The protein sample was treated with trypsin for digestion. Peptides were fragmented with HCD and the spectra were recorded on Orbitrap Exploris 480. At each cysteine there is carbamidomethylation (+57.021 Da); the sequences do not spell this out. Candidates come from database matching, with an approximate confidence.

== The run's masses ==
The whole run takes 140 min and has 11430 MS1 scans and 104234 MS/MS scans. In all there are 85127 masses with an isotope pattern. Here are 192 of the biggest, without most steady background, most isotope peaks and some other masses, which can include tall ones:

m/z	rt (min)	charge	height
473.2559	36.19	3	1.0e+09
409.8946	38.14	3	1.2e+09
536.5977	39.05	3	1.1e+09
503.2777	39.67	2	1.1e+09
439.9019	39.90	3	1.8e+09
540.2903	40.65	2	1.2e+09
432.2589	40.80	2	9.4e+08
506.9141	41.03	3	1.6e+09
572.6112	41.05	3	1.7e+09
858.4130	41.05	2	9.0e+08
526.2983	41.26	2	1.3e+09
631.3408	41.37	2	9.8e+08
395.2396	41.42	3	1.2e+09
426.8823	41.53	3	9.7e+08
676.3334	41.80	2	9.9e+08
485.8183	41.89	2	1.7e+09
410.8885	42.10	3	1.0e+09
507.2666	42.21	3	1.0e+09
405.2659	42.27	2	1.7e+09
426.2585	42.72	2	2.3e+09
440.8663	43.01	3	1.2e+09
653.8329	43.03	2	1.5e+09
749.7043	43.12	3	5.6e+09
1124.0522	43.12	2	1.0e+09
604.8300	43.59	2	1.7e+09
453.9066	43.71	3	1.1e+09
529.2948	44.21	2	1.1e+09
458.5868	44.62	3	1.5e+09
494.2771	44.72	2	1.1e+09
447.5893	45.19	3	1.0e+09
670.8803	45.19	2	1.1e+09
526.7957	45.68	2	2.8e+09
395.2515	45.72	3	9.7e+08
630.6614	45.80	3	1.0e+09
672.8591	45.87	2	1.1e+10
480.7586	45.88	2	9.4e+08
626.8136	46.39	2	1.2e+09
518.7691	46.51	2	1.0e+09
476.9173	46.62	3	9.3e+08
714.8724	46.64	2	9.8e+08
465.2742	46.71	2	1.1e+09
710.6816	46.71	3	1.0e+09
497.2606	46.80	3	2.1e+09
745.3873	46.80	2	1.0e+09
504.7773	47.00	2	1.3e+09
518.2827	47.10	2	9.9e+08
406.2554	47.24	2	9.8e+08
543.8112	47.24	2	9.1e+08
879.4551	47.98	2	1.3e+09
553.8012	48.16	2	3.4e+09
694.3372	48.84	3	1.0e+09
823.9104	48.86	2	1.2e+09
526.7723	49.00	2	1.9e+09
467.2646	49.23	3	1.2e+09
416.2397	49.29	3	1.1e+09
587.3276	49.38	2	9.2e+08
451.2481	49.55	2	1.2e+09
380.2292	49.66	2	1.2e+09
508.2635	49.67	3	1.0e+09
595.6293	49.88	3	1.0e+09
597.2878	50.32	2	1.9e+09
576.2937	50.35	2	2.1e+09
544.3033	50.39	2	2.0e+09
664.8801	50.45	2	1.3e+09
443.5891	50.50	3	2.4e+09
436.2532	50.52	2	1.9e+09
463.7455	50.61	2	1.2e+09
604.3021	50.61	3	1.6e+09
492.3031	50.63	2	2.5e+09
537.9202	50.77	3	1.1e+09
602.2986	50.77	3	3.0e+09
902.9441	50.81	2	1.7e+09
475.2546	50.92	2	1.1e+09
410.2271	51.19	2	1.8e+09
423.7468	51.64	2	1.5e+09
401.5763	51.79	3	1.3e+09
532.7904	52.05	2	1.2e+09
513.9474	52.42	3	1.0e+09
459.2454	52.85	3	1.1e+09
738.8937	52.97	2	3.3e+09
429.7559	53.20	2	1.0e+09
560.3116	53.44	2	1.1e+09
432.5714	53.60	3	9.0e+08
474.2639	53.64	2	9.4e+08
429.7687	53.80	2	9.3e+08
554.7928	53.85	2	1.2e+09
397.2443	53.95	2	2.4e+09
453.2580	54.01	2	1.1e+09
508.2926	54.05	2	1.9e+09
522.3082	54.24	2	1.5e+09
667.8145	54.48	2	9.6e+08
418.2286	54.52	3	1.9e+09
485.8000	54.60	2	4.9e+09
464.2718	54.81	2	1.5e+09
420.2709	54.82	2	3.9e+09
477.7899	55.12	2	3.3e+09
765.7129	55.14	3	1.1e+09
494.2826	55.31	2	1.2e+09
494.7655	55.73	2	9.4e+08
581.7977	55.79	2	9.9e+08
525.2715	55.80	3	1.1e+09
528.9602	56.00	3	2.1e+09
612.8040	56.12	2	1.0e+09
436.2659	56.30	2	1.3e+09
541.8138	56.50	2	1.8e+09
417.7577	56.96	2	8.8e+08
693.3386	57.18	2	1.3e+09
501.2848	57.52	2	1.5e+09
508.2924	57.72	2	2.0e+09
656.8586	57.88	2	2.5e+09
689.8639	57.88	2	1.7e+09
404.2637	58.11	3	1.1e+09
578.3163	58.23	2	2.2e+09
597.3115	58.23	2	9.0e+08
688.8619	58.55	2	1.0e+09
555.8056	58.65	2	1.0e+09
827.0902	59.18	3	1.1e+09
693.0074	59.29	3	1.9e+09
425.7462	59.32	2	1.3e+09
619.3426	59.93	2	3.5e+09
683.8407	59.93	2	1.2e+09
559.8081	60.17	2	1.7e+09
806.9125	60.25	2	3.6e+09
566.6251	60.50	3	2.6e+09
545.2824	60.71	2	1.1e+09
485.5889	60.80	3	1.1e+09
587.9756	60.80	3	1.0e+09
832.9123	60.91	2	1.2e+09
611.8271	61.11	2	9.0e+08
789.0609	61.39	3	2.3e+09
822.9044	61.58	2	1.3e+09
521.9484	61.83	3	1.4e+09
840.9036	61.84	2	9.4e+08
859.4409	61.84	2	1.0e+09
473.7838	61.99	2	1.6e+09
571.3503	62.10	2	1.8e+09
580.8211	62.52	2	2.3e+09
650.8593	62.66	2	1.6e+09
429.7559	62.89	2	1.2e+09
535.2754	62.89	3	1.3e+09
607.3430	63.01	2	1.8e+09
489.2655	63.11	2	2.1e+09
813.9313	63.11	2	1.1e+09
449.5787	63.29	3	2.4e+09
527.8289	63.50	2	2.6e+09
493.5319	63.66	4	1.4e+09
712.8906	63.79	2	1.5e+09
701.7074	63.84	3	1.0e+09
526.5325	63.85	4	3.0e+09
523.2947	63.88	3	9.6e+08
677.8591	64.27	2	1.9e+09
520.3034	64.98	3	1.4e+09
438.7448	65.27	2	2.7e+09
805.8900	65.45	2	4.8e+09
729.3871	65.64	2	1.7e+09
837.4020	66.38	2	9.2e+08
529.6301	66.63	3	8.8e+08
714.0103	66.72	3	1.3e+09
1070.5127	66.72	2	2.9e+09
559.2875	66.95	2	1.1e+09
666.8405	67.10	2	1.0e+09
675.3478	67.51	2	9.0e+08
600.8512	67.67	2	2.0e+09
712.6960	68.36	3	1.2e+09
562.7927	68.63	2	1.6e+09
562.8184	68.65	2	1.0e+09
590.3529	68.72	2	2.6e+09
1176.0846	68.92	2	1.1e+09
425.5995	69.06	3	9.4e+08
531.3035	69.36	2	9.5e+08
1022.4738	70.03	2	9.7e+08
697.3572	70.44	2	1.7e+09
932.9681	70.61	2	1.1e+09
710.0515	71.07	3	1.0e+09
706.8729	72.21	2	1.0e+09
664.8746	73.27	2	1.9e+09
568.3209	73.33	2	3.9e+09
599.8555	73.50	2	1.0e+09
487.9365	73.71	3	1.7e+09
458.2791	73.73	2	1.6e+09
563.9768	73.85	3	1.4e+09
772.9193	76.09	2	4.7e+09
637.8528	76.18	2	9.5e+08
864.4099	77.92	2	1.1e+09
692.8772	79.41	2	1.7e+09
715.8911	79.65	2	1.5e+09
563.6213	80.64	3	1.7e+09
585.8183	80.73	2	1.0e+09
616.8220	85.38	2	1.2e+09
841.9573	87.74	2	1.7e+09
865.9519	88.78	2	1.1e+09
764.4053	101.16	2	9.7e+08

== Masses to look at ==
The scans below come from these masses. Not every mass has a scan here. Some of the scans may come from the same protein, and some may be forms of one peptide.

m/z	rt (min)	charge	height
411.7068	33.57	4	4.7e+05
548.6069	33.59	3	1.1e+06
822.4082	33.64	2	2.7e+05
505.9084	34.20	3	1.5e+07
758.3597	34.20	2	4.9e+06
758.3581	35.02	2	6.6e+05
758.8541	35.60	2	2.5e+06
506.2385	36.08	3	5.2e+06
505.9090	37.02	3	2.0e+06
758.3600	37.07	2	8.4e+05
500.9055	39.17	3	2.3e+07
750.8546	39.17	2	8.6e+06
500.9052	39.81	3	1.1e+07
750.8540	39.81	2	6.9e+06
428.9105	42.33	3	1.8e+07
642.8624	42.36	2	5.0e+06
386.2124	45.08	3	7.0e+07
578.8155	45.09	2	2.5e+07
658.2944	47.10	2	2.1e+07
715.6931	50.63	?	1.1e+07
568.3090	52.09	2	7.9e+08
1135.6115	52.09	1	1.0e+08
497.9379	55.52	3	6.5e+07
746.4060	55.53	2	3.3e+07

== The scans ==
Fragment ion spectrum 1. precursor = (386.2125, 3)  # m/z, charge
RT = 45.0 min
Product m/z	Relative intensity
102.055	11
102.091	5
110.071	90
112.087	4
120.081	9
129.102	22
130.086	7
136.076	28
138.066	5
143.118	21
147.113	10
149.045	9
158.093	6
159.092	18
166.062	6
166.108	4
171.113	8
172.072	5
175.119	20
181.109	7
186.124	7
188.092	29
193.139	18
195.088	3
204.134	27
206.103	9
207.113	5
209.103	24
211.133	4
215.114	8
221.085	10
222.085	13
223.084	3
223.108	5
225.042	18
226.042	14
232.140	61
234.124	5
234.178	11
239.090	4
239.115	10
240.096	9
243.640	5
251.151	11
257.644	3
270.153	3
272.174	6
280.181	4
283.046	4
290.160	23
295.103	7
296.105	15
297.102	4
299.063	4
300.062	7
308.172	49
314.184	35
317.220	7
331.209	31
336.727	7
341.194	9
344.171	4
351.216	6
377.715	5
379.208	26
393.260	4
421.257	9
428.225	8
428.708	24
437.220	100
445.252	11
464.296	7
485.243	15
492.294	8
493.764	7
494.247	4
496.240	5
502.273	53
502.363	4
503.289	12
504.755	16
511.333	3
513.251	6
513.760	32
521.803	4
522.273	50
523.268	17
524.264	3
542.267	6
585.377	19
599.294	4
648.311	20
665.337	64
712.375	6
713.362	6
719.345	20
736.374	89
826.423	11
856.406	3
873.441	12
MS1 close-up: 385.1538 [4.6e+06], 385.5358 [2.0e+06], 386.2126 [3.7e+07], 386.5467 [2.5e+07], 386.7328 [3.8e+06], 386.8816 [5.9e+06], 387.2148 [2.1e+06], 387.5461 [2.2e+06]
Putative peptide: LGIHAYGNVGR
Conf.: 0.99
Source protein: 3-phosphoglycerate dehydrogenase (DWX27_20815, A0A3E4KRG3, Bacteroides intestinalis)
Marked peaks: immonium H at 110.071; immonium R-NH3 at 112.087; immonium Y at 136.076; a2+ at 143.118; y1-NH3+ at 158.093; y3++ at 166.108; b2+ at 171.113; int(GN) at 172.072; y1+ at 175.119; int(HA-CO) at 181.109; int(HA) at 209.103; b4++ at 211.133; y2-NH3+ at 215.114; y2+ at 232.140; int(IH) at 251.151; int(GIH) at 308.172; y3-NH3+ at 314.184; y3+ at 331.209; int(GIHA) at 379.208; a4+ at 393.260; b4+ at 421.257; y4-NH3+ at 428.225; y8-NH3++ at 428.708; y8++ at 437.220; y4+ at 445.252; a5+ at 464.296; y5-NH3+ at 485.243; b5+ at 492.294; y9++ at 493.764; y5+ at 502.273; y10-NH3++ at 513.760; y10++ at 522.273; y6-NH3+ at 648.311; y6+ at 665.337; b7+ at 712.375; y7-NH3+ at 719.345; y7+ at 736.374; b8+ at 826.423; y8-NH3+ at 856.406; y8+ at 873.441

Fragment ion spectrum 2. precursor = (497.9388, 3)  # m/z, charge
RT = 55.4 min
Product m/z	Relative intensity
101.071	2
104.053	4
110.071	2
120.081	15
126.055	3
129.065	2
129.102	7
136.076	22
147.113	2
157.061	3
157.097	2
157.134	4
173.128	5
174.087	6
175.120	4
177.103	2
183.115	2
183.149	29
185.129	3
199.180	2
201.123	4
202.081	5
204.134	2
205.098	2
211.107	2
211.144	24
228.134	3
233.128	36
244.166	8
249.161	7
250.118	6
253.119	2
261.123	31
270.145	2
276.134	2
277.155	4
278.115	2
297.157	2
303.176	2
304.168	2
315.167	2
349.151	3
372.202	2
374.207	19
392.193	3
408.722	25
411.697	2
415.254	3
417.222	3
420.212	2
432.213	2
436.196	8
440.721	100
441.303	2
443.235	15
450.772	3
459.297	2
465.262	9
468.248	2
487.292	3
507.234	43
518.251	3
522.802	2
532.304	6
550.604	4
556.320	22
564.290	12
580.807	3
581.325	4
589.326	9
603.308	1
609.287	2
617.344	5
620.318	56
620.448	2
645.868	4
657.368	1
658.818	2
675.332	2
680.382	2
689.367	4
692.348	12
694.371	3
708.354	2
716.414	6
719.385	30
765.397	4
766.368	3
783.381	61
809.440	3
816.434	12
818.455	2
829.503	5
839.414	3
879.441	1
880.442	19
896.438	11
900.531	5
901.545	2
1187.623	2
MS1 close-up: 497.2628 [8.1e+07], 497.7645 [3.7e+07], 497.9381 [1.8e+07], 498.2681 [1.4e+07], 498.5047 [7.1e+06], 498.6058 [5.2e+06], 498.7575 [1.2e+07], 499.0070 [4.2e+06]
Putative peptide: NSINYALVNKMPK
Conf.: 0.90
Source protein: 3-phosphoglycerate dehydrogenase (DWX27_20815, A0A3E4KRG3, Bacteroides intestinalis)
Marked peaks: immonium M at 104.053; y1-H2O+ at 129.102; immonium Y at 136.076; y1+ at 147.113; a2+ at 174.087; b2+ at 202.081; y2+ at 244.166; b3-H2O+ at 297.157; b3+ at 315.167; y7++ at 415.254; y8++ at 450.772; y9++ at 532.304; y10-NH3++ at 580.807; y10++ at 589.326; y5+ at 617.344; y11++ at 645.868; y12-H2O++ at 680.382; y6+ at 716.414; y7+ at 829.503; y8+ at 900.531
Another precursor seems to contribute: LPYLANM[+15.9949]R, 2+, precursor 497.26. Ions: y1+ at 175.120; b2+ at 211.144; b3+ at 374.207; y3+ at 436.196; b4+ at 487.292; y4+ at 507.234; y5+ at 620.318; y6+ at 783.381; y7+ at 880.442

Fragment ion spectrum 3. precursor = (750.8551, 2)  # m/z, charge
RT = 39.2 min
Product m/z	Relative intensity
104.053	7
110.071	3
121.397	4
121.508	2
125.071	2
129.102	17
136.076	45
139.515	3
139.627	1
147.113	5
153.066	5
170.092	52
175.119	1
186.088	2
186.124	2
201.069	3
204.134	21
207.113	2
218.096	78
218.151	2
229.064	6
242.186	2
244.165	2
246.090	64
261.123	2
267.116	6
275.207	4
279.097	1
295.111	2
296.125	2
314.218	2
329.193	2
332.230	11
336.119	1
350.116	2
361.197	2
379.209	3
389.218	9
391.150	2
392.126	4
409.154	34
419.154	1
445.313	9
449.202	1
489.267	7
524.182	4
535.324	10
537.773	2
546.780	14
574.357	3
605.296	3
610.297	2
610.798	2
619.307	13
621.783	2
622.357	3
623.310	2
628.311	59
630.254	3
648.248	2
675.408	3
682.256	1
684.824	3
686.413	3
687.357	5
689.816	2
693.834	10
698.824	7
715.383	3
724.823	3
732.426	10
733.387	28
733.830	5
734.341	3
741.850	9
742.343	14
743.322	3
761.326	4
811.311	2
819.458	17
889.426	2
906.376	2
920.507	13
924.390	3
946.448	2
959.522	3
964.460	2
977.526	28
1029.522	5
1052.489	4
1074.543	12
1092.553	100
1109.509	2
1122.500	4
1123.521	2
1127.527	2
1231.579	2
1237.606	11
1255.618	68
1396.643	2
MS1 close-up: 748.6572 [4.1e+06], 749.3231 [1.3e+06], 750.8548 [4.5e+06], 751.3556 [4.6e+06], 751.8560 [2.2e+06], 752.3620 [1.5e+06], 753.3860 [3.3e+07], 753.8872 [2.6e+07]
Putative peptide: NMYN[+0.9840]GTSGTELKGK
Conf.: 0.99
Source protein: 3-phosphoglycerate dehydrogenase (DWX27_20815, A0A3E4KRG3, Bacteroides intestinalis)
Marked peaks: immonium M at 104.053; y1-H2O+ at 129.102; immonium Y at 136.076; y1+ at 147.113; y2-H2O+ at 186.124; y2+ at 204.134; a2+ at 218.096; b2-NH3+ at 229.064; int(LK) at 242.186; b2+ at 246.090; int(MY-CO) at 267.116; int(YN[+0.9840]) at 279.097; int(MY) at 295.111; y3-H2O+ at 314.218; y3+ at 332.230; int(YN[+0.9840]G) at 336.119; b3-NH3+ at 392.126; b3+ at 409.154; y4+ at 445.313; y10++ at 489.267; b4+ at 524.182; y11-H2O++ at 537.773; y11++ at 546.780; y5+ at 574.357; y12-H2O++ at 619.307; y12++ at 628.311; y6+ at 675.408; b6+ at 682.256; y13-H2O++ at 684.824; y13++ at 693.834; y7+ at 732.426; prec-H2O++ at 741.850; prec-NH3++ at 742.343; y8+ at 819.458; y9+ at 920.507; y10-H2O+ at 959.522; y10+ at 977.526; y11-H2O+ at 1074.543; y11+ at 1092.553; y12-H2O+ at 1237.606; y12+ at 1255.618

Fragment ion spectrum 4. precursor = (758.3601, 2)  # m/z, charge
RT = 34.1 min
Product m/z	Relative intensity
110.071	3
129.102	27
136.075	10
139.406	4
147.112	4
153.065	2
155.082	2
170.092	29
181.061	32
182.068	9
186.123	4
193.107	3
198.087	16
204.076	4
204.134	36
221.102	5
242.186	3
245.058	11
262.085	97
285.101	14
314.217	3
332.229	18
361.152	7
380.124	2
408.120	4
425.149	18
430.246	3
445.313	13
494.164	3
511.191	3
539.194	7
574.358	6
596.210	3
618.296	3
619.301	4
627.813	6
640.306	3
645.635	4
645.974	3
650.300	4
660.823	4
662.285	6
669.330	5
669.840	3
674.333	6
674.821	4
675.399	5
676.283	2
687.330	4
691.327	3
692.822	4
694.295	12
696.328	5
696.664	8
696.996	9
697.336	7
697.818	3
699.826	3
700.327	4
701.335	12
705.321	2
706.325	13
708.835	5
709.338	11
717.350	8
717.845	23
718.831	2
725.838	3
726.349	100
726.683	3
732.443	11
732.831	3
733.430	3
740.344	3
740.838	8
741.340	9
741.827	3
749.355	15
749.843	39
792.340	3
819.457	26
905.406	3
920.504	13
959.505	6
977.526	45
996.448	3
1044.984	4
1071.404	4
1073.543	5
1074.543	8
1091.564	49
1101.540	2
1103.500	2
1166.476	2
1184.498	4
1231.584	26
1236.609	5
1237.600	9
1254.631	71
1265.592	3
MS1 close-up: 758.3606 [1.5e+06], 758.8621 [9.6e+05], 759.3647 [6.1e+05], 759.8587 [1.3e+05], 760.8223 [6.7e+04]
Compared with scan 3, the neutral mass is about 15.01 Da heavier. The peaks in common include that scan's y2+, y3+, y4+, y5+, y6+, y8+, y9+ and y10+. Moved by the same mass, divided by the ion's charge: scan 3's b4+ to 539.194, y13++ to 701.335.
Putative peptide: NM[+15.9949]YNGTSGTELKGK
Conf.: 0.99
Source protein: 3-phosphoglycerate dehydrogenase (DWX27_20815, A0A3E4KRG3, Bacteroides intestinalis)
Marked peaks: y1-H2O+ at 129.102; immonium Y at 136.075; y1+ at 147.112; y2-H2O+ at 186.123; b2-CH4SO+ at 198.087; y2+ at 204.134; int(LK) at 242.186; b2-NH3+ at 245.058; b2+ at 262.085; y3-H2O+ at 314.217; y3+ at 332.229; b3-CH4SO+ at 361.152; b3-NH3+ at 408.120; b3+ at 425.149; y4+ at 445.313; b4+ at 539.194; y5+ at 574.358; b5+ at 596.210; y12-NH3++ at 619.301; y12++ at 627.813; y6+ at 675.399; y13-NH3++ at 692.822; y13++ at 701.335; prec-H2O++ at 749.355; prec-NH3++ at 749.843; y8+ at 819.457; y9+ at 920.504; y10-H2O+ at 959.505; y10+ at 977.526; b10+ at 1071.404; y11-NH3+ at 1074.543; y11+ at 1091.564; b11-H2O+ at 1166.476; y12-NH3+ at 1237.600; y12+ at 1254.631

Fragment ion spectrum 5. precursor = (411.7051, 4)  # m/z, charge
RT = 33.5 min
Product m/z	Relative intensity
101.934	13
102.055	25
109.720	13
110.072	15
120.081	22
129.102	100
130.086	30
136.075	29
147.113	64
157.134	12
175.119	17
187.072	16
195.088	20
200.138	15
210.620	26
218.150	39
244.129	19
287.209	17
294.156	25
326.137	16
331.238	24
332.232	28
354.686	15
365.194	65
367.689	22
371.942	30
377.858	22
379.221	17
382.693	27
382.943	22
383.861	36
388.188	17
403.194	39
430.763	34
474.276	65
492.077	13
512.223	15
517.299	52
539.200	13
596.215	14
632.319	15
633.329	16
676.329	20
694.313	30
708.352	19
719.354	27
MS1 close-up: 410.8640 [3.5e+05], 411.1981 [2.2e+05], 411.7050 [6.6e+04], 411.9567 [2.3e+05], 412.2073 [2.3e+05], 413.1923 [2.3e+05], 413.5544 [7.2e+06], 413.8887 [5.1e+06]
Against scan 4, the neutral mass is about 128.09 Da heavier. Recurring here: that scan's b4+, b5+ and y1+.
Putative peptide: NM[+15.9949]YNGTSGTELKGKK
Conf.: 0.99
Source protein: 3-phosphoglycerate dehydrogenase (DWX27_20815, A0A3E4KRG3, Bacteroides intestinalis)
Marked peaks: immonium E at 102.055; y1-H2O+ at 129.102; y1-NH3+ at 130.086; immonium Y at 136.075; y1+ at 147.113; y5++ at 287.209; y3+ at 332.232; y8++ at 430.763; y9++ at 474.276; b4+ at 539.200; b5+ at 596.215
Another precursor seems to contribute: GHVAM[+15.9949]SDGEIAK, 3+, precursor 410.86. Ions: b2+ at 195.088; y2+ at 218.150; b3+ at 294.156; y3+ at 331.238; b4+ at 365.194; y5+ at 517.299; y7+ at 719.354

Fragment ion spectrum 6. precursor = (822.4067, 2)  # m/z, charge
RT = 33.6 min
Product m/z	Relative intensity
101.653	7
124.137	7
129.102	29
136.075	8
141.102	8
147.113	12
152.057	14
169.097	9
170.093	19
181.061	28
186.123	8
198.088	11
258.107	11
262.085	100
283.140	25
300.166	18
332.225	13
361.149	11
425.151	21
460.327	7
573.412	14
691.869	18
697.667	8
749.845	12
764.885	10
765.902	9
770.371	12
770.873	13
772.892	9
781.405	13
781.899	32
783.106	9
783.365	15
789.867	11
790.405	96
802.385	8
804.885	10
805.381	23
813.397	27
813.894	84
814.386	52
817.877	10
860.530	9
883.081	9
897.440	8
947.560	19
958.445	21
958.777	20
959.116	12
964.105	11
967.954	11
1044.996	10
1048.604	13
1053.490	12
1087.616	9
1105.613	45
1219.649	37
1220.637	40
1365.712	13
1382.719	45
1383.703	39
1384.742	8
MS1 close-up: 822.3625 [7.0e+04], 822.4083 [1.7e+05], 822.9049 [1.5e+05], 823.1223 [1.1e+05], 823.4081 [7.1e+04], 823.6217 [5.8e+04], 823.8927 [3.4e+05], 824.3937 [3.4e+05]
Against scan 4, this peptide measures about 128.09 Da heavier. Recurring here: scan 4's b2+, b3+ and y1+. Moved by the same mass: scan 4's y2+ to 332.225 (y3+ here), y3+ to 460.327 (y4+ here), y4+ to 573.412 (y5+ here), y8+ to 947.560 (y9+ here), y9+ to 1048.604 (y10+ here).
Putative peptide: NM[+15.9949]YNGTSGTELKGKK
Conf.: 0.99
Source protein: 3-phosphoglycerate dehydrogenase (DWX27_20815, A0A3E4KRG3, Bacteroides intestinalis)
Marked peaks: y1-H2O+ at 129.102; immonium Y at 136.075; y1+ at 147.113; b2-CH4SO+ at 198.088; b2+ at 262.085; y3+ at 332.225; b3-CH4SO+ at 361.149; b3+ at 425.151; y4+ at 460.327; y5+ at 573.412; y13++ at 691.869; prec-CH4SO++ at 790.405; prec-H2O++ at 813.397; prec-NH3++ at 813.894; y8+ at 860.530; y9+ at 947.560; y10+ at 1048.604; y11-H2O+ at 1087.616; y11+ at 1105.613; y12+ at 1219.649; y13-NH3+ at 1365.712; y13+ at 1382.719

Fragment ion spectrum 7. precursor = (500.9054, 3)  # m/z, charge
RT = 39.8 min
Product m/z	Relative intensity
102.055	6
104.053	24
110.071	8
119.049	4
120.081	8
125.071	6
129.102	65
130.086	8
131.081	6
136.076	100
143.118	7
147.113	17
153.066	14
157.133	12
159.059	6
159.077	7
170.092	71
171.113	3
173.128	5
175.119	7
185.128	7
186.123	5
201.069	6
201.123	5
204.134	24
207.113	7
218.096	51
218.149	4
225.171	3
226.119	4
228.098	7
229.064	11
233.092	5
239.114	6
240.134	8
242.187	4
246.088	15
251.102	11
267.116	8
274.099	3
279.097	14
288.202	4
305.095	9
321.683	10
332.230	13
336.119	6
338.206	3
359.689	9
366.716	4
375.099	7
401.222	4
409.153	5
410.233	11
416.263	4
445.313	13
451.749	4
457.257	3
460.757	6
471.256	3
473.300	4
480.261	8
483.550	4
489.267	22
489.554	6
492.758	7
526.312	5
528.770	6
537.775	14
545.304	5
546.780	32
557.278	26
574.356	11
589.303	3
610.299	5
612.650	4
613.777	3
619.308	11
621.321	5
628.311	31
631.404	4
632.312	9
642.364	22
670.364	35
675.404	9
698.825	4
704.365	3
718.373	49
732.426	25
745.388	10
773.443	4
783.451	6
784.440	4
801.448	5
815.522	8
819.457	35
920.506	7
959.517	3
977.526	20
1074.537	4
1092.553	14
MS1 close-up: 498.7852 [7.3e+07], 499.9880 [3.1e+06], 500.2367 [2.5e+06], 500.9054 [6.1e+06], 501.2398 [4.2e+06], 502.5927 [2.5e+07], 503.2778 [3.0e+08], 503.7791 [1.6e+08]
Same neutral mass as scan 3, at another charge. Recurring here: that scan's y7+, y8+, y9+, y10+, y10++, y11+, y11++ and y12++.
Putative peptide: NMYN[+0.9840]GTSGTELKGK
Conf.: 0.99
Source protein: 3-phosphoglycerate dehydrogenase (DWX27_20815, A0A3E4KRG3, Bacteroides intestinalis)
Marked peaks: immonium E at 102.055; immonium M at 104.053; y1-H2O+ at 129.102; y1-NH3+ at 130.086; int(GT-CO) at 131.081; immonium Y at 136.076; y1+ at 147.113; int(GT) at 159.077; y2-H2O+ at 186.123; y2+ at 204.134; a2+ at 218.096; b2-NH3+ at 229.064; int(LK) at 242.187; b2+ at 246.088; int(YN[+0.9840]-CO) at 251.102; int(YN[+0.9840]) at 279.097; y3+ at 332.230; int(YN[+0.9840]G) at 336.119; y6++ at 338.206; y7++ at 366.716; b3+ at 409.153; y8++ at 410.233; y4+ at 445.313; y9-H2O++ at 451.749; y9++ at 460.757; y10-H2O++ at 480.261; y10++ at 489.267; y11-H2O++ at 537.775; y11++ at 546.780; y5+ at 574.356; y12-H2O++ at 619.308; y12++ at 628.311; y6+ at 675.404; y7+ at 732.426; y8-H2O+ at 801.448; y8+ at 819.457; y9+ at 920.506; y10-H2O+ at 959.517; y10+ at 977.526; y11-H2O+ at 1074.537; y11+ at 1092.553

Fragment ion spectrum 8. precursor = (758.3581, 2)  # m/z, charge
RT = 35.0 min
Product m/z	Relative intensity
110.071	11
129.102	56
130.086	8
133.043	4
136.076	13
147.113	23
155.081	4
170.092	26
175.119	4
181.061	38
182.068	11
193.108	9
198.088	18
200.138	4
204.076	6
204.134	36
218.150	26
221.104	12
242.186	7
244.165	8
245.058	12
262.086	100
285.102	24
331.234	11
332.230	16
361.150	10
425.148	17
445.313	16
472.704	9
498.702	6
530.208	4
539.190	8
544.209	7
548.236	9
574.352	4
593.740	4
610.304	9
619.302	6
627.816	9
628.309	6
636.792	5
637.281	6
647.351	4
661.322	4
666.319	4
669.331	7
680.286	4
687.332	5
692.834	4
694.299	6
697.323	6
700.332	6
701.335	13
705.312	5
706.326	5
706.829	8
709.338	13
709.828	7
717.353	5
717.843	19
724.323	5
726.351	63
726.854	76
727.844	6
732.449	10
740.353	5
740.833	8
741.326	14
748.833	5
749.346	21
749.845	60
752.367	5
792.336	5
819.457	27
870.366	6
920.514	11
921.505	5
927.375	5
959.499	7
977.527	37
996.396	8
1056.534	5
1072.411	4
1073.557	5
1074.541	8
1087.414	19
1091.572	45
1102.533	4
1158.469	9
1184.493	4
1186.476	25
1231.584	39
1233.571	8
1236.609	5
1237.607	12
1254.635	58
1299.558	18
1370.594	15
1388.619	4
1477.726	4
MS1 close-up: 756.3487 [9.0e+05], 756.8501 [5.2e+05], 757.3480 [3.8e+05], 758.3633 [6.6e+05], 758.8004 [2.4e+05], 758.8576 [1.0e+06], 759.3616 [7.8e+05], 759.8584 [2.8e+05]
Same precursor as scan 4. Recurring here: scan 4's y5+, y8+, y9+, y10+, y11+, y12+, y12++ and y13++.
Putative peptide: NM[+15.9949]YNGTSGTELKGK
Conf.: 0.99
Source protein: 3-phosphoglycerate dehydrogenase (DWX27_20815, A0A3E4KRG3, Bacteroides intestinalis)
Marked peaks: y1-H2O+ at 129.102; y1-NH3+ at 130.086; immonium Y at 136.076; y1+ at 147.113; b2-CH4SO+ at 198.088; y2+ at 204.134; int(LK) at 242.186; b2-NH3+ at 245.058; b2+ at 262.086; y3+ at 332.230; b3-CH4SO+ at 361.150; b3+ at 425.148; y4+ at 445.313; b4+ at 539.190; y5+ at 574.352; y12-NH3++ at 619.302; y12++ at 627.816; y13++ at 701.335; prec-H2O++ at 749.346; prec-NH3++ at 749.845; y8+ at 819.457; y9+ at 920.514; y10+ at 977.527; y11-H2O+ at 1073.557; y11-NH3+ at 1074.541; y11+ at 1091.572; b11+ at 1184.493; y12-H2O+ at 1236.609; y12-NH3+ at 1237.607; y12+ at 1254.635

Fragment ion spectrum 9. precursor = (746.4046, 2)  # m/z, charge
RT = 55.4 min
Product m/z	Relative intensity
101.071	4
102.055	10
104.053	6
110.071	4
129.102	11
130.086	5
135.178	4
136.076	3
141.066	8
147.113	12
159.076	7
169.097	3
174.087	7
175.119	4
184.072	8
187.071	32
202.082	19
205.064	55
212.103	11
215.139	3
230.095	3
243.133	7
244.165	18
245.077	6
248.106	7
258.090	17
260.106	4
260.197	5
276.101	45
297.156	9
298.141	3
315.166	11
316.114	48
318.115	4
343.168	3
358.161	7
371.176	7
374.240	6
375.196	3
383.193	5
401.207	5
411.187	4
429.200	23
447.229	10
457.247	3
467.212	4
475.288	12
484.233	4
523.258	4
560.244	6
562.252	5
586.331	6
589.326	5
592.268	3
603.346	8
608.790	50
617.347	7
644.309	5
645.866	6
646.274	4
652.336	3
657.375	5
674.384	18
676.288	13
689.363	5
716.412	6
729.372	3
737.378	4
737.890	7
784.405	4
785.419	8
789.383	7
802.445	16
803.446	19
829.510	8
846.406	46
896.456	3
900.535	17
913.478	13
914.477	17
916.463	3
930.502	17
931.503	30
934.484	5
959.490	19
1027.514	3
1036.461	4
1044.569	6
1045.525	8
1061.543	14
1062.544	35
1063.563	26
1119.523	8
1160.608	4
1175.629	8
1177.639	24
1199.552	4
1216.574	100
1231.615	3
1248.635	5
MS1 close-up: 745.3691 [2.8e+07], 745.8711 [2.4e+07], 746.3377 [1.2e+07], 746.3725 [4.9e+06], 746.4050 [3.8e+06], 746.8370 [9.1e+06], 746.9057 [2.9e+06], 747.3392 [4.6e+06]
Same neutral mass as scan 2, in a different charge state and at about the same time. Recurring here: that scan's b3+, y1+, y2+, y5+, y6+, y8+, y10++ and y11++.
Putative peptide: NSINYALVNKMPK
Conf.: 0.99
Source protein: 3-phosphoglycerate dehydrogenase (DWX27_20815, A0A3E4KRG3, Bacteroides intestinalis)
Marked peaks: immonium M at 104.053; y1-H2O+ at 129.102; y1-NH3+ at 130.086; immonium Y at 136.076; y1+ at 147.113; a2+ at 174.087; b2-H2O+ at 184.072; b2+ at 202.082; y2+ at 244.165; b3-H2O+ at 297.156; b3-NH3+ at 298.141; b3+ at 315.166; y10++ at 589.326; b5+ at 592.268; y5+ at 617.347; y11++ at 645.866; y6+ at 716.412; prec-NH3++ at 737.890; y8+ at 900.535; y10-NH3+ at 1160.608; y10+ at 1177.639; b11-NH3+ at 1231.615; b11+ at 1248.635
Another precursor seems to contribute: ADELMQQAQTNLK, 2+, precursor 745.37. Ions: b2+ at 187.071; y2+ at 260.197; b3+ at 316.114; y3+ at 374.240; b4+ at 429.200; y4+ at 475.288; y5+ at 603.346; y6+ at 674.384; y7+ at 802.445; y8+ at 930.502; y9+ at 1061.543

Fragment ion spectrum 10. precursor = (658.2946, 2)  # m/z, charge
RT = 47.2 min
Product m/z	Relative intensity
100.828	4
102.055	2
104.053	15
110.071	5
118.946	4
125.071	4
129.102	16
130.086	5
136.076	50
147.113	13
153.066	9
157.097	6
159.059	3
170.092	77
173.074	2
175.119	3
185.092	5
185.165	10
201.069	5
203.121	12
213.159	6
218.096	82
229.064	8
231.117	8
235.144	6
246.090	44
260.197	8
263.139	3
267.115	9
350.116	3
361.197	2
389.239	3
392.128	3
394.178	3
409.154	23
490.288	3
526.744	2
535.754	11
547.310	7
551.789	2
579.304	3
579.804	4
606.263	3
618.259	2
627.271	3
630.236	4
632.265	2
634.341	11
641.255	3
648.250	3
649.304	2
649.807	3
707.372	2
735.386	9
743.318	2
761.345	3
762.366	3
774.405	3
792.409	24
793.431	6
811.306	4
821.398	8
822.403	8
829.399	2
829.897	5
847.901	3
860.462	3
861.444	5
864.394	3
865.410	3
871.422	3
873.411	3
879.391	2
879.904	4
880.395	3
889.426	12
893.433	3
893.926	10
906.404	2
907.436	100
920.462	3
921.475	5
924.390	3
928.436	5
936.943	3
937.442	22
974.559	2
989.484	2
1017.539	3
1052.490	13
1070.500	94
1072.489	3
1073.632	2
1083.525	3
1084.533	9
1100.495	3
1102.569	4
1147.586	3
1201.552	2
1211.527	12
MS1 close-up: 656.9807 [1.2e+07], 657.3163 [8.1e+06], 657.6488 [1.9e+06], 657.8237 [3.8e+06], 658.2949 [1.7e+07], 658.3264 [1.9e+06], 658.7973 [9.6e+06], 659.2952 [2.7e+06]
Relative to scan 7, this peptide measures about 185.12 Da lighter. The peaks in common include scan 7's b2+, b3+ and y1+. Moved by the same mass: that scan's y4+ to 260.197 (y2+ here), y5+ to 389.239 (y3+ here), y6+ to 490.288 (y4+ here), y7+ to 547.310 (y5+ here), y8+ to 634.341 (y6+ here).
Putative peptide: NMYN[+0.9840]GTSGTELK
Conf.: 0.99
Source protein: 3-phosphoglycerate dehydrogenase (DWX27_20815, A0A3E4KRG3, Bacteroides intestinalis)
Marked peaks: immonium E at 102.055; immonium M at 104.053; y1-H2O+ at 129.102; y1-NH3+ at 130.086; immonium Y at 136.076; y1+ at 147.113; a2+ at 218.096; b2-NH3+ at 229.064; b2+ at 246.090; y2+ at 260.197; y3+ at 389.239; b3-NH3+ at 392.128; b3+ at 409.154; y4+ at 490.288; y10-H2O++ at 526.744; y10++ at 535.754; y5+ at 547.310; y6+ at 634.341; y7+ at 735.386; y8-H2O+ at 774.405; y8+ at 792.409; y9-H2O+ at 889.426; y9+ at 907.436; y10-H2O+ at 1052.490; y10+ at 1070.500

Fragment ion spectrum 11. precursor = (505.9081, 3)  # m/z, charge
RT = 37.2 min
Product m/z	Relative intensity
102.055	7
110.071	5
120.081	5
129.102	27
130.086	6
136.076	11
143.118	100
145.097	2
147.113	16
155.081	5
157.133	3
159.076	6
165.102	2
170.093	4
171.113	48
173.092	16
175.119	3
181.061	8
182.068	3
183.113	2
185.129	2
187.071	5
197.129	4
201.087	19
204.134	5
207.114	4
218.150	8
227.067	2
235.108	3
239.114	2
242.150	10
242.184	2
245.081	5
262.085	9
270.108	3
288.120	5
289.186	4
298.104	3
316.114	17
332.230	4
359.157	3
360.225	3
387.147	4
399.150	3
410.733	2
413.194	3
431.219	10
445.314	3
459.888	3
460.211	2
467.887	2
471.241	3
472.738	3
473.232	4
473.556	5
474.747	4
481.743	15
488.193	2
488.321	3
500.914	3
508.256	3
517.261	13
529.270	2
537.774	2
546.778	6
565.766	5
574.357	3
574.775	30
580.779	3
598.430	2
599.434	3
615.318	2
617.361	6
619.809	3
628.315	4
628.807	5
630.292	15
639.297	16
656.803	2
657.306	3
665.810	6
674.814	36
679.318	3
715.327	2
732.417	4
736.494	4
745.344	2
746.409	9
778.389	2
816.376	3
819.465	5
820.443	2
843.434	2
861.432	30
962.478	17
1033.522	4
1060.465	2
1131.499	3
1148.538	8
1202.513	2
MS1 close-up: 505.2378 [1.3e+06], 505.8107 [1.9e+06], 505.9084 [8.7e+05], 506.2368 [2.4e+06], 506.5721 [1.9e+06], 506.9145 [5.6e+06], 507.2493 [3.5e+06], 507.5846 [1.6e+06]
The same neutral mass as scan 8, in a different charge state, but 2 min later. Recurring here: scan 8's b2+, y1+, y2+, y3+, y4+, y5+ and y8+.
Putative peptide: NM[+15.9949]YNGTSGTELKGK
Conf.: 0.90
Source protein: 3-phosphoglycerate dehydrogenase (DWX27_20815, A0A3E4KRG3, Bacteroides intestinalis)
Marked peaks: immonium E at 102.055; y1-H2O+ at 129.102; y1-NH3+ at 130.086; immonium Y at 136.076; y1+ at 147.113; y2+ at 204.134; b2+ at 262.085; y3+ at 332.230; y4+ at 445.314; y11-NH3++ at 537.774; y5+ at 574.357; b12++ at 656.803; b12++ isotope at 657.306; y7+ at 732.417; y8+ at 819.465

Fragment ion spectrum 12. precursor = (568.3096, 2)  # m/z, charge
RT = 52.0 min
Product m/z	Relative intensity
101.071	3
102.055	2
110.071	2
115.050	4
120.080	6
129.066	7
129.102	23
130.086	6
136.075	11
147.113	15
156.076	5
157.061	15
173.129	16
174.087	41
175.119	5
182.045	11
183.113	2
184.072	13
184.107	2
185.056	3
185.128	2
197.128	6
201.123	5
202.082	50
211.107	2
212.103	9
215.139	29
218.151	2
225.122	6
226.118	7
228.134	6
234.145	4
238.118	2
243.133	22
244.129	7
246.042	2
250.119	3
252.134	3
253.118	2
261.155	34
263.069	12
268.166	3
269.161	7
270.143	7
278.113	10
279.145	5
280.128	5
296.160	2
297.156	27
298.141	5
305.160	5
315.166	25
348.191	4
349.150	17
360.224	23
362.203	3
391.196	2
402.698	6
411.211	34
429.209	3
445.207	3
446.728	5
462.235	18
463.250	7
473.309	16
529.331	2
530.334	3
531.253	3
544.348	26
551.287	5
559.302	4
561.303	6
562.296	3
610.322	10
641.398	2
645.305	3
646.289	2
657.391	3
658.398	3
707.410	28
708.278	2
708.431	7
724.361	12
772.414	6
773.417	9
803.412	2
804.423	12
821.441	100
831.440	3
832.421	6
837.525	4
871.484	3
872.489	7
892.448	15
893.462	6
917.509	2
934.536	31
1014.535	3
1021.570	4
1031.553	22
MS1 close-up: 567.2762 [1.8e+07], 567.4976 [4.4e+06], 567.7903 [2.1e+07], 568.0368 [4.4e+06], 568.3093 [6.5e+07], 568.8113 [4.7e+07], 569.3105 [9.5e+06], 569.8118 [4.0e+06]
Relative to scan 2, this peptide measures about 356.19 Da lighter. The peaks in common include scan 2's b2+, b3+ and y1+. Shifted by that mass: that scan's y5+ to 261.155 (y2+ here), y6+ to 360.224 (y3+ here), y7+ to 473.309 (y4+ here), y8+ to 544.348 (y5+ here).
Putative peptide: NSINYALVNK
Conf.: 0.99
Source protein: 3-phosphoglycerate dehydrogenase (DWX27_20815, A0A3E4KRG3, Bacteroides intestinalis)
Marked peaks: y1-H2O+ at 129.102; y1-NH3+ at 130.086; immonium Y at 136.075; y1+ at 147.113; int(SI-CO) at 173.129; a2+ at 174.087; int(SI-H2O) at 183.113; b2-H2O+ at 184.072; b2-NH3+ at 185.056; int(AL) at 185.128; int(SI) at 201.123; b2+ at 202.082; int(IN) at 228.134; y2-NH3+ at 244.129; int(NY-CO) at 250.119; y2+ at 261.155; int(NY) at 278.113; b3-H2O+ at 297.156; b3-NH3+ at 298.141; b3+ at 315.166; int(YAL) at 348.191; int(NYA) at 349.150; y3+ at 360.224; int(INY) at 391.196; b4+ at 429.209; int(INYA) at 462.235; y4+ at 473.309; y5+ at 544.348; prec-H2O++ at 559.302; b6-H2O+ at 645.305; b6-NH3+ at 646.289; y6+ at 707.410; y7-NH3+ at 804.423; y8-NH3+ at 917.509; y8+ at 934.536; y9+ at 1021.570
Another precursor seems to contribute: ELAPNFTQSK, 2+, precursor 567.79. Ions: y2+ at 234.145; b2+ at 243.133; y3+ at 362.203; y4+ at 463.250; y5+ at 610.322; y6+ at 724.361; y8+ at 892.448

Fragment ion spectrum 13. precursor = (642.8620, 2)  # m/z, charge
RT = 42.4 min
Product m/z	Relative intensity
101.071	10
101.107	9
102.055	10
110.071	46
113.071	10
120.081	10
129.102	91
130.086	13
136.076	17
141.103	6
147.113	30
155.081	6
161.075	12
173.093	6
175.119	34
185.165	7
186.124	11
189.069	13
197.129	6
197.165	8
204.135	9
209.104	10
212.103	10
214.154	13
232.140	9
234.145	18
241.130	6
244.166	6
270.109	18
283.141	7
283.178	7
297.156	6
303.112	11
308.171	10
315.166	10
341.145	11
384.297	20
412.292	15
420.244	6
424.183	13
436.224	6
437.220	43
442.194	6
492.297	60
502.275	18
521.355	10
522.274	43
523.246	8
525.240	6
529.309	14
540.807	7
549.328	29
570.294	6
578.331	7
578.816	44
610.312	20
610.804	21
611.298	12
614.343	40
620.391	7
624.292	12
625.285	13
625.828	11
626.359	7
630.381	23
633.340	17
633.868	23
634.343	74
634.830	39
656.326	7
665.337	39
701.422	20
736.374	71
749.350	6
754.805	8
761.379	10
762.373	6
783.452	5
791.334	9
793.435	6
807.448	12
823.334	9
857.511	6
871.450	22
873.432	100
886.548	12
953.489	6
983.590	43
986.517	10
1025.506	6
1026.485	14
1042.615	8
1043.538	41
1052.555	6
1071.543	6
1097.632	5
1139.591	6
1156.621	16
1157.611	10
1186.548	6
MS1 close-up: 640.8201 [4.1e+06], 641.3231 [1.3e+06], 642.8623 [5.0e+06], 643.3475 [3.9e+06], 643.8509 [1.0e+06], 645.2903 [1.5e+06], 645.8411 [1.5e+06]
Against scan 1, this peptide measures about 128.09 Da heavier. Shared peaks include scan 1's y1+, y2+, y5+, y6+, y7+, y8+, y8++ and y10++. Moved by the same mass: scan 1's b5+ to 620.391 (b6+ here).
Putative peptide: KLGIHAYGNVGR
Conf.: 0.99
Source protein: 3-phosphoglycerate dehydrogenase (DWX27_20815, A0A3E4KRG3, Bacteroides intestinalis)
Marked peaks: a1+ at 101.107; immonium H at 110.071; immonium Y at 136.076; y1+ at 175.119; y2+ at 232.140; int(GIH) at 308.171; a4+ at 384.297; b4+ at 412.292; y8++ at 437.220; y5+ at 502.275; y10++ at 522.274; y11++ at 578.816; b6+ at 620.391; prec-NH3++ at 634.343; y6+ at 665.337; y7+ at 736.374; b7+ at 783.452; y8+ at 873.432; y9+ at 986.517; y10+ at 1043.538; y11-NH3+ at 1139.591; y11+ at 1156.621
Another precursor seems to contribute: GMNPGKAPLSVSK, 2+, precursor 643.35. Ions: y1+ at 147.113; b2+ at 189.069; y2+ at 234.145; b3+ at 303.112; y4+ at 420.244; y6+ at 630.381; y7+ at 701.422; b10+ at 953.489; y10+ at 983.590; b11+ at 1052.555; y11+ at 1097.632

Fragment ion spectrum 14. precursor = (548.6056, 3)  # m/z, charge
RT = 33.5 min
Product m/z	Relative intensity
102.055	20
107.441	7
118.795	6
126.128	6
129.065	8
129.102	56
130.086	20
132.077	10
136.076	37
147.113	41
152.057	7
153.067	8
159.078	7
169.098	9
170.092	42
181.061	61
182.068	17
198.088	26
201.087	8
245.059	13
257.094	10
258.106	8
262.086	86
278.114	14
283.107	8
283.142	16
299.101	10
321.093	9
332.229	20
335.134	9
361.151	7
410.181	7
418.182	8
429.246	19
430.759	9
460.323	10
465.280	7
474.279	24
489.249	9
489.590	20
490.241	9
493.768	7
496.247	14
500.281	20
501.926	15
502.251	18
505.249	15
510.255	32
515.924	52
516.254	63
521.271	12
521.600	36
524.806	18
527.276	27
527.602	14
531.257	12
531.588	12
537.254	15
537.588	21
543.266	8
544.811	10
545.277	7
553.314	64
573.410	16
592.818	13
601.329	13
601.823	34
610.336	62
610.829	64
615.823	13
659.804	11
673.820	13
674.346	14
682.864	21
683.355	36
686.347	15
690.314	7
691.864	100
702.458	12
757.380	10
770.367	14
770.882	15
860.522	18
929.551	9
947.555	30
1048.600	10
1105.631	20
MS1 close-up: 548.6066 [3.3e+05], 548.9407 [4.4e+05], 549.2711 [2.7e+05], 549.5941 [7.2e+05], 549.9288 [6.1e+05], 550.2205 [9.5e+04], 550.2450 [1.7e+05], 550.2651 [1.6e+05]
The same neutral mass as scan 5, in a different charge state and at about the same time. The peaks in common include that scan's y1+, y3+, y8++ and y9++.
Putative peptide: NM[+15.9949]YNGTSGTELKGKK
Conf.: 0.99
Source protein: 3-phosphoglycerate dehydrogenase (DWX27_20815, A0A3E4KRG3, Bacteroides intestinalis)
Marked peaks: immonium E at 102.055; y1-H2O+ at 129.102; y1-NH3+ at 130.086; immonium Y at 136.076; y1+ at 147.113; int(GT) at 159.078; b2-CH4SO+ at 198.088; b2-NH3+ at 245.059; b2+ at 262.086; int(YN) at 278.114; y3+ at 332.229; int(YNG) at 335.134; b3-CH4SO+ at 361.151; y8++ at 430.759; y4+ at 460.323; y9-H2O++ at 465.280; y9++ at 474.279; y10++ at 524.806; prec-CH4SO+++ at 527.276; y11++ at 553.314; y5+ at 573.410; y12-H2O++ at 601.329; y12-NH3++ at 601.823; y12++ at 610.336; y13-H2O++ at 682.864; y13-NH3++ at 683.355; y13++ at 691.864; y6+ at 702.458; y8+ at 860.522; y9-H2O+ at 929.551; y9+ at 947.555; y10+ at 1048.600; y11+ at 1105.631
Another precursor seems to contribute: AEKVDM[+15.9949]EAAGEAPANK, 3+, precursor 549.60. Ions: b2+ at 201.087; y4+ at 429.246; y5+ at 500.281; y7+ at 686.347; b6+ at 690.314; y8+ at 757.380

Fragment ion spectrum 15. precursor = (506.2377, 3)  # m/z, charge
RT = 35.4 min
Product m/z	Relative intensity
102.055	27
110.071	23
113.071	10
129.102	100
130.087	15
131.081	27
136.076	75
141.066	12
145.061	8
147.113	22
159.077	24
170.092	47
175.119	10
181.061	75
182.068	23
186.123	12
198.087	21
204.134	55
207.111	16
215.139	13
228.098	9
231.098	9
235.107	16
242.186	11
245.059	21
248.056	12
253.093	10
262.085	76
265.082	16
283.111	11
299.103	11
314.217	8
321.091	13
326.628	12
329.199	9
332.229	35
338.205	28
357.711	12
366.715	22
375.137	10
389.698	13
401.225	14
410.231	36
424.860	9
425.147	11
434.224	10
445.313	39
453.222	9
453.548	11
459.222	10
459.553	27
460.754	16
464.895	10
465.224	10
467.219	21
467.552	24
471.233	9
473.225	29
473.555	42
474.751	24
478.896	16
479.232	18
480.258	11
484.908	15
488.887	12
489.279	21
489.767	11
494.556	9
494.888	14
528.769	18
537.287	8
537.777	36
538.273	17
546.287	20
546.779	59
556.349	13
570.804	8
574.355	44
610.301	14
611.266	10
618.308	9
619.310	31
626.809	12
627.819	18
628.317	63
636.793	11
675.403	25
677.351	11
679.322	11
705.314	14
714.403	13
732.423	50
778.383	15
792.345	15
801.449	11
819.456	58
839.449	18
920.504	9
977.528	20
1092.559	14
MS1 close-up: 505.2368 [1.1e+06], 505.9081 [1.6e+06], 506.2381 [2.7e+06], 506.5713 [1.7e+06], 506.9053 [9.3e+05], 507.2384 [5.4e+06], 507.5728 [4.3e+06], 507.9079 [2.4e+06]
Compared with scan 4, the neutral mass is about 0.99 Da heavier. Shared peaks include scan 4's y2+, y3+, y4+, y5+, y6+, y8+, y9+ and y10+. Shifted by that mass, divided by the ion's charge: scan 4's y11+ to 1092.559, y12++ to 628.317.
Putative peptide: NM[+15.9949]YN[+0.9840]GTSGTELKGK
Conf.: 0.95
Source protein: 3-phosphoglycerate dehydrogenase (DWX27_20815, A0A3E4KRG3, Bacteroides intestinalis)
Marked peaks: immonium E at 102.055; y1-H2O+ at 129.102; y1-NH3+ at 130.087; int(GT-CO) at 131.081; immonium Y at 136.076; int(GT-H2O) at 141.066; int(SG) at 145.061; y1+ at 147.113; int(GT) at 159.077; y2-H2O+ at 186.123; b2-CH4SO+ at 198.087; y2+ at 204.134; int(TE) at 231.098; int(LK) at 242.186; b2-NH3+ at 245.059; b2+ at 262.085; y3-H2O+ at 314.217; y6-H2O++ at 329.199; y3+ at 332.229; y6++ at 338.205; y7-H2O++ at 357.711; y7++ at 366.715; y8-H2O++ at 401.225; y8++ at 410.231; b3+ at 425.147; y4+ at 445.313; y9++ at 460.754; y10-H2O++ at 480.258; y11-H2O++ at 537.777; y11++ at 546.779; y5-H2O+ at 556.349; y5+ at 574.355; y12-H2O++ at 619.310; y12++ at 628.317; y6+ at 675.403; y7+ at 732.423; y8-H2O+ at 801.449; y8+ at 819.456; y9+ at 920.504; y10+ at 977.528; y11+ at 1092.559

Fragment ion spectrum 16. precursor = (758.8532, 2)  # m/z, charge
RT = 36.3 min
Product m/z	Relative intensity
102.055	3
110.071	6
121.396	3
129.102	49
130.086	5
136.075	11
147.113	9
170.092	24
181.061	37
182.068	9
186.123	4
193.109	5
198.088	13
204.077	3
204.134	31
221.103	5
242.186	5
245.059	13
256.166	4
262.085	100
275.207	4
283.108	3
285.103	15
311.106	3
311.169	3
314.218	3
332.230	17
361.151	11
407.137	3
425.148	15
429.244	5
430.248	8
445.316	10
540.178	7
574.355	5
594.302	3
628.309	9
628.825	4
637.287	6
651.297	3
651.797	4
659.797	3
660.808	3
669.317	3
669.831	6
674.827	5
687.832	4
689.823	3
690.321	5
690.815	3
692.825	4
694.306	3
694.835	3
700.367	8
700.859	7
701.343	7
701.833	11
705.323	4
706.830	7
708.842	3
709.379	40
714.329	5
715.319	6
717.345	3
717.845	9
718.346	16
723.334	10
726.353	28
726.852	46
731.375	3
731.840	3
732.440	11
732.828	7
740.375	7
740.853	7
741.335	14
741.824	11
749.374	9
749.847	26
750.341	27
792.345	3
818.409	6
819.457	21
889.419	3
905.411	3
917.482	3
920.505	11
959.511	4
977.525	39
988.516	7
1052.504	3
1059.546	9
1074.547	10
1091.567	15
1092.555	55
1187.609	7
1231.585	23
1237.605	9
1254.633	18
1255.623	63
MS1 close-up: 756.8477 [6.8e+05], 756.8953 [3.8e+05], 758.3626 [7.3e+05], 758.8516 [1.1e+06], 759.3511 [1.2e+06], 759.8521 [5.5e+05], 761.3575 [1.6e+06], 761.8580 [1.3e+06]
The same neutral mass as scan 15, at another charge. Shared peaks include that scan's y3+, y4+, y5+, y8+, y9+, y10+, y11+ and y12++.
Putative peptide: NM[+15.9949]YN[+0.9840]GTSGTELKGK
Conf.: 0.99
Source protein: 3-phosphoglycerate dehydrogenase (DWX27_20815, A0A3E4KRG3, Bacteroides intestinalis)
Marked peaks: immonium E at 102.055; y1-H2O+ at 129.102; y1-NH3+ at 130.086; immonium Y at 136.075; y1+ at 147.113; y2-H2O+ at 186.123; b2-CH4SO+ at 198.088; y2+ at 204.134; int(LK) at 242.186; b2-NH3+ at 245.059; b2+ at 262.085; int(M[+15.9949]Y) at 311.106; y3-H2O+ at 314.218; y3+ at 332.230; b3-CH4SO+ at 361.151; b3-H2O+ at 407.137; b3+ at 425.148; y4+ at 445.316; b4+ at 540.178; y5+ at 574.355; y12++ at 628.309; y13-CH4SO++ at 669.831; y13-H2O++ at 692.825; y13++ at 701.833; prec-CH4SO++ at 726.852; prec-H2O++ at 749.847; prec-NH3++ at 750.341; y8+ at 819.457; y9+ at 920.505; y10-H2O+ at 959.511; y10+ at 977.525; y11-H2O+ at 1074.547; y11+ at 1092.555; y12-H2O+ at 1237.605; y12+ at 1255.623

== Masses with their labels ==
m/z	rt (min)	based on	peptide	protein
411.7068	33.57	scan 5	NM[+15.9949]YNGTSGTELKGKK	3-phosphoglycerate dehydrogenase (A0A3E4KRG3)
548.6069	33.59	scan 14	NM[+15.9949]YNGTSGTELKGKK	3-phosphoglycerate dehydrogenase (A0A3E4KRG3)
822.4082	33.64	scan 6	NM[+15.9949]YNGTSGTELKGKK	3-phosphoglycerate dehydrogenase (A0A3E4KRG3)
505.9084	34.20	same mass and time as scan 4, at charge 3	NM[+15.9949]YNGTSGTELKGK	3-phosphoglycerate dehydrogenase (A0A3E4KRG3)
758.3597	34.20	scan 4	NM[+15.9949]YNGTSGTELKGK	3-phosphoglycerate dehydrogenase (A0A3E4KRG3)
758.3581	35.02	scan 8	NM[+15.9949]YNGTSGTELKGK	3-phosphoglycerate dehydrogenase (A0A3E4KRG3)
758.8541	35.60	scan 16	NM[+15.9949]YN[+0.9840]GTSGTELKGK	3-phosphoglycerate dehydrogenase (A0A3E4KRG3)
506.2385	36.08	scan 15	NM[+15.9949]YN[+0.9840]GTSGTELKGK	3-phosphoglycerate dehydrogenase (A0A3E4KRG3)
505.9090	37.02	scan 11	NM[+15.9949]YNGTSGTELKGK	3-phosphoglycerate dehydrogenase (A0A3E4KRG3)
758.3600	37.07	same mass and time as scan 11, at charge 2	NM[+15.9949]YNGTSGTELKGK	3-phosphoglycerate dehydrogenase (A0A3E4KRG3)
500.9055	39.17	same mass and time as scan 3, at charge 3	NMYN[+0.9840]GTSGTELKGK	3-phosphoglycerate dehydrogenase (A0A3E4KRG3)
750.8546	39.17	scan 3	NMYN[+0.9840]GTSGTELKGK	3-phosphoglycerate dehydrogenase (A0A3E4KRG3)
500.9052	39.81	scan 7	NMYN[+0.9840]GTSGTELKGK	3-phosphoglycerate dehydrogenase (A0A3E4KRG3)
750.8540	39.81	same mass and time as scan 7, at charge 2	NMYN[+0.9840]GTSGTELKGK	3-phosphoglycerate dehydrogenase (A0A3E4KRG3)
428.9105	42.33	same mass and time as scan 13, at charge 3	KLGIHAYGNVGR	3-phosphoglycerate dehydrogenase (A0A3E4KRG3)
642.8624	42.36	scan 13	KLGIHAYGNVGR	3-phosphoglycerate dehydrogenase (A0A3E4KRG3)
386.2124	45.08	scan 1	LGIHAYGNVGR	3-phosphoglycerate dehydrogenase (A0A3E4KRG3)
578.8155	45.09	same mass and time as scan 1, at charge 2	LGIHAYGNVGR	3-phosphoglycerate dehydrogenase (A0A3E4KRG3)
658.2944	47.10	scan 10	NMYN[+0.9840]GTSGTELK	3-phosphoglycerate dehydrogenase (A0A3E4KRG3)
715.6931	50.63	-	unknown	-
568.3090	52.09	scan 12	NSINYALVNK	3-phosphoglycerate dehydrogenase (A0A3E4KRG3)
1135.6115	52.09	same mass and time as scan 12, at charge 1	NSINYALVNK	3-phosphoglycerate dehydrogenase (A0A3E4KRG3)
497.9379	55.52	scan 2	NSINYALVNKMPK	3-phosphoglycerate dehydrogenase (A0A3E4KRG3)
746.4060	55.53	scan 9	NSINYALVNKMPK	3-phosphoglycerate dehydrogenase (A0A3E4KRG3)

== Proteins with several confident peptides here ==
- Scans 1, 2, 3, 4, 5, 6, 7, 8, 9, 10, 11, 12, 13, 14, 15 and 16: 7 peptides of 3-phosphoglycerate dehydrogenase (DWX27_20815, A0A3E4KRG3, Bacteroides intestinalis). These scans cover residues 120-145 and 203-215 of its 307 residues.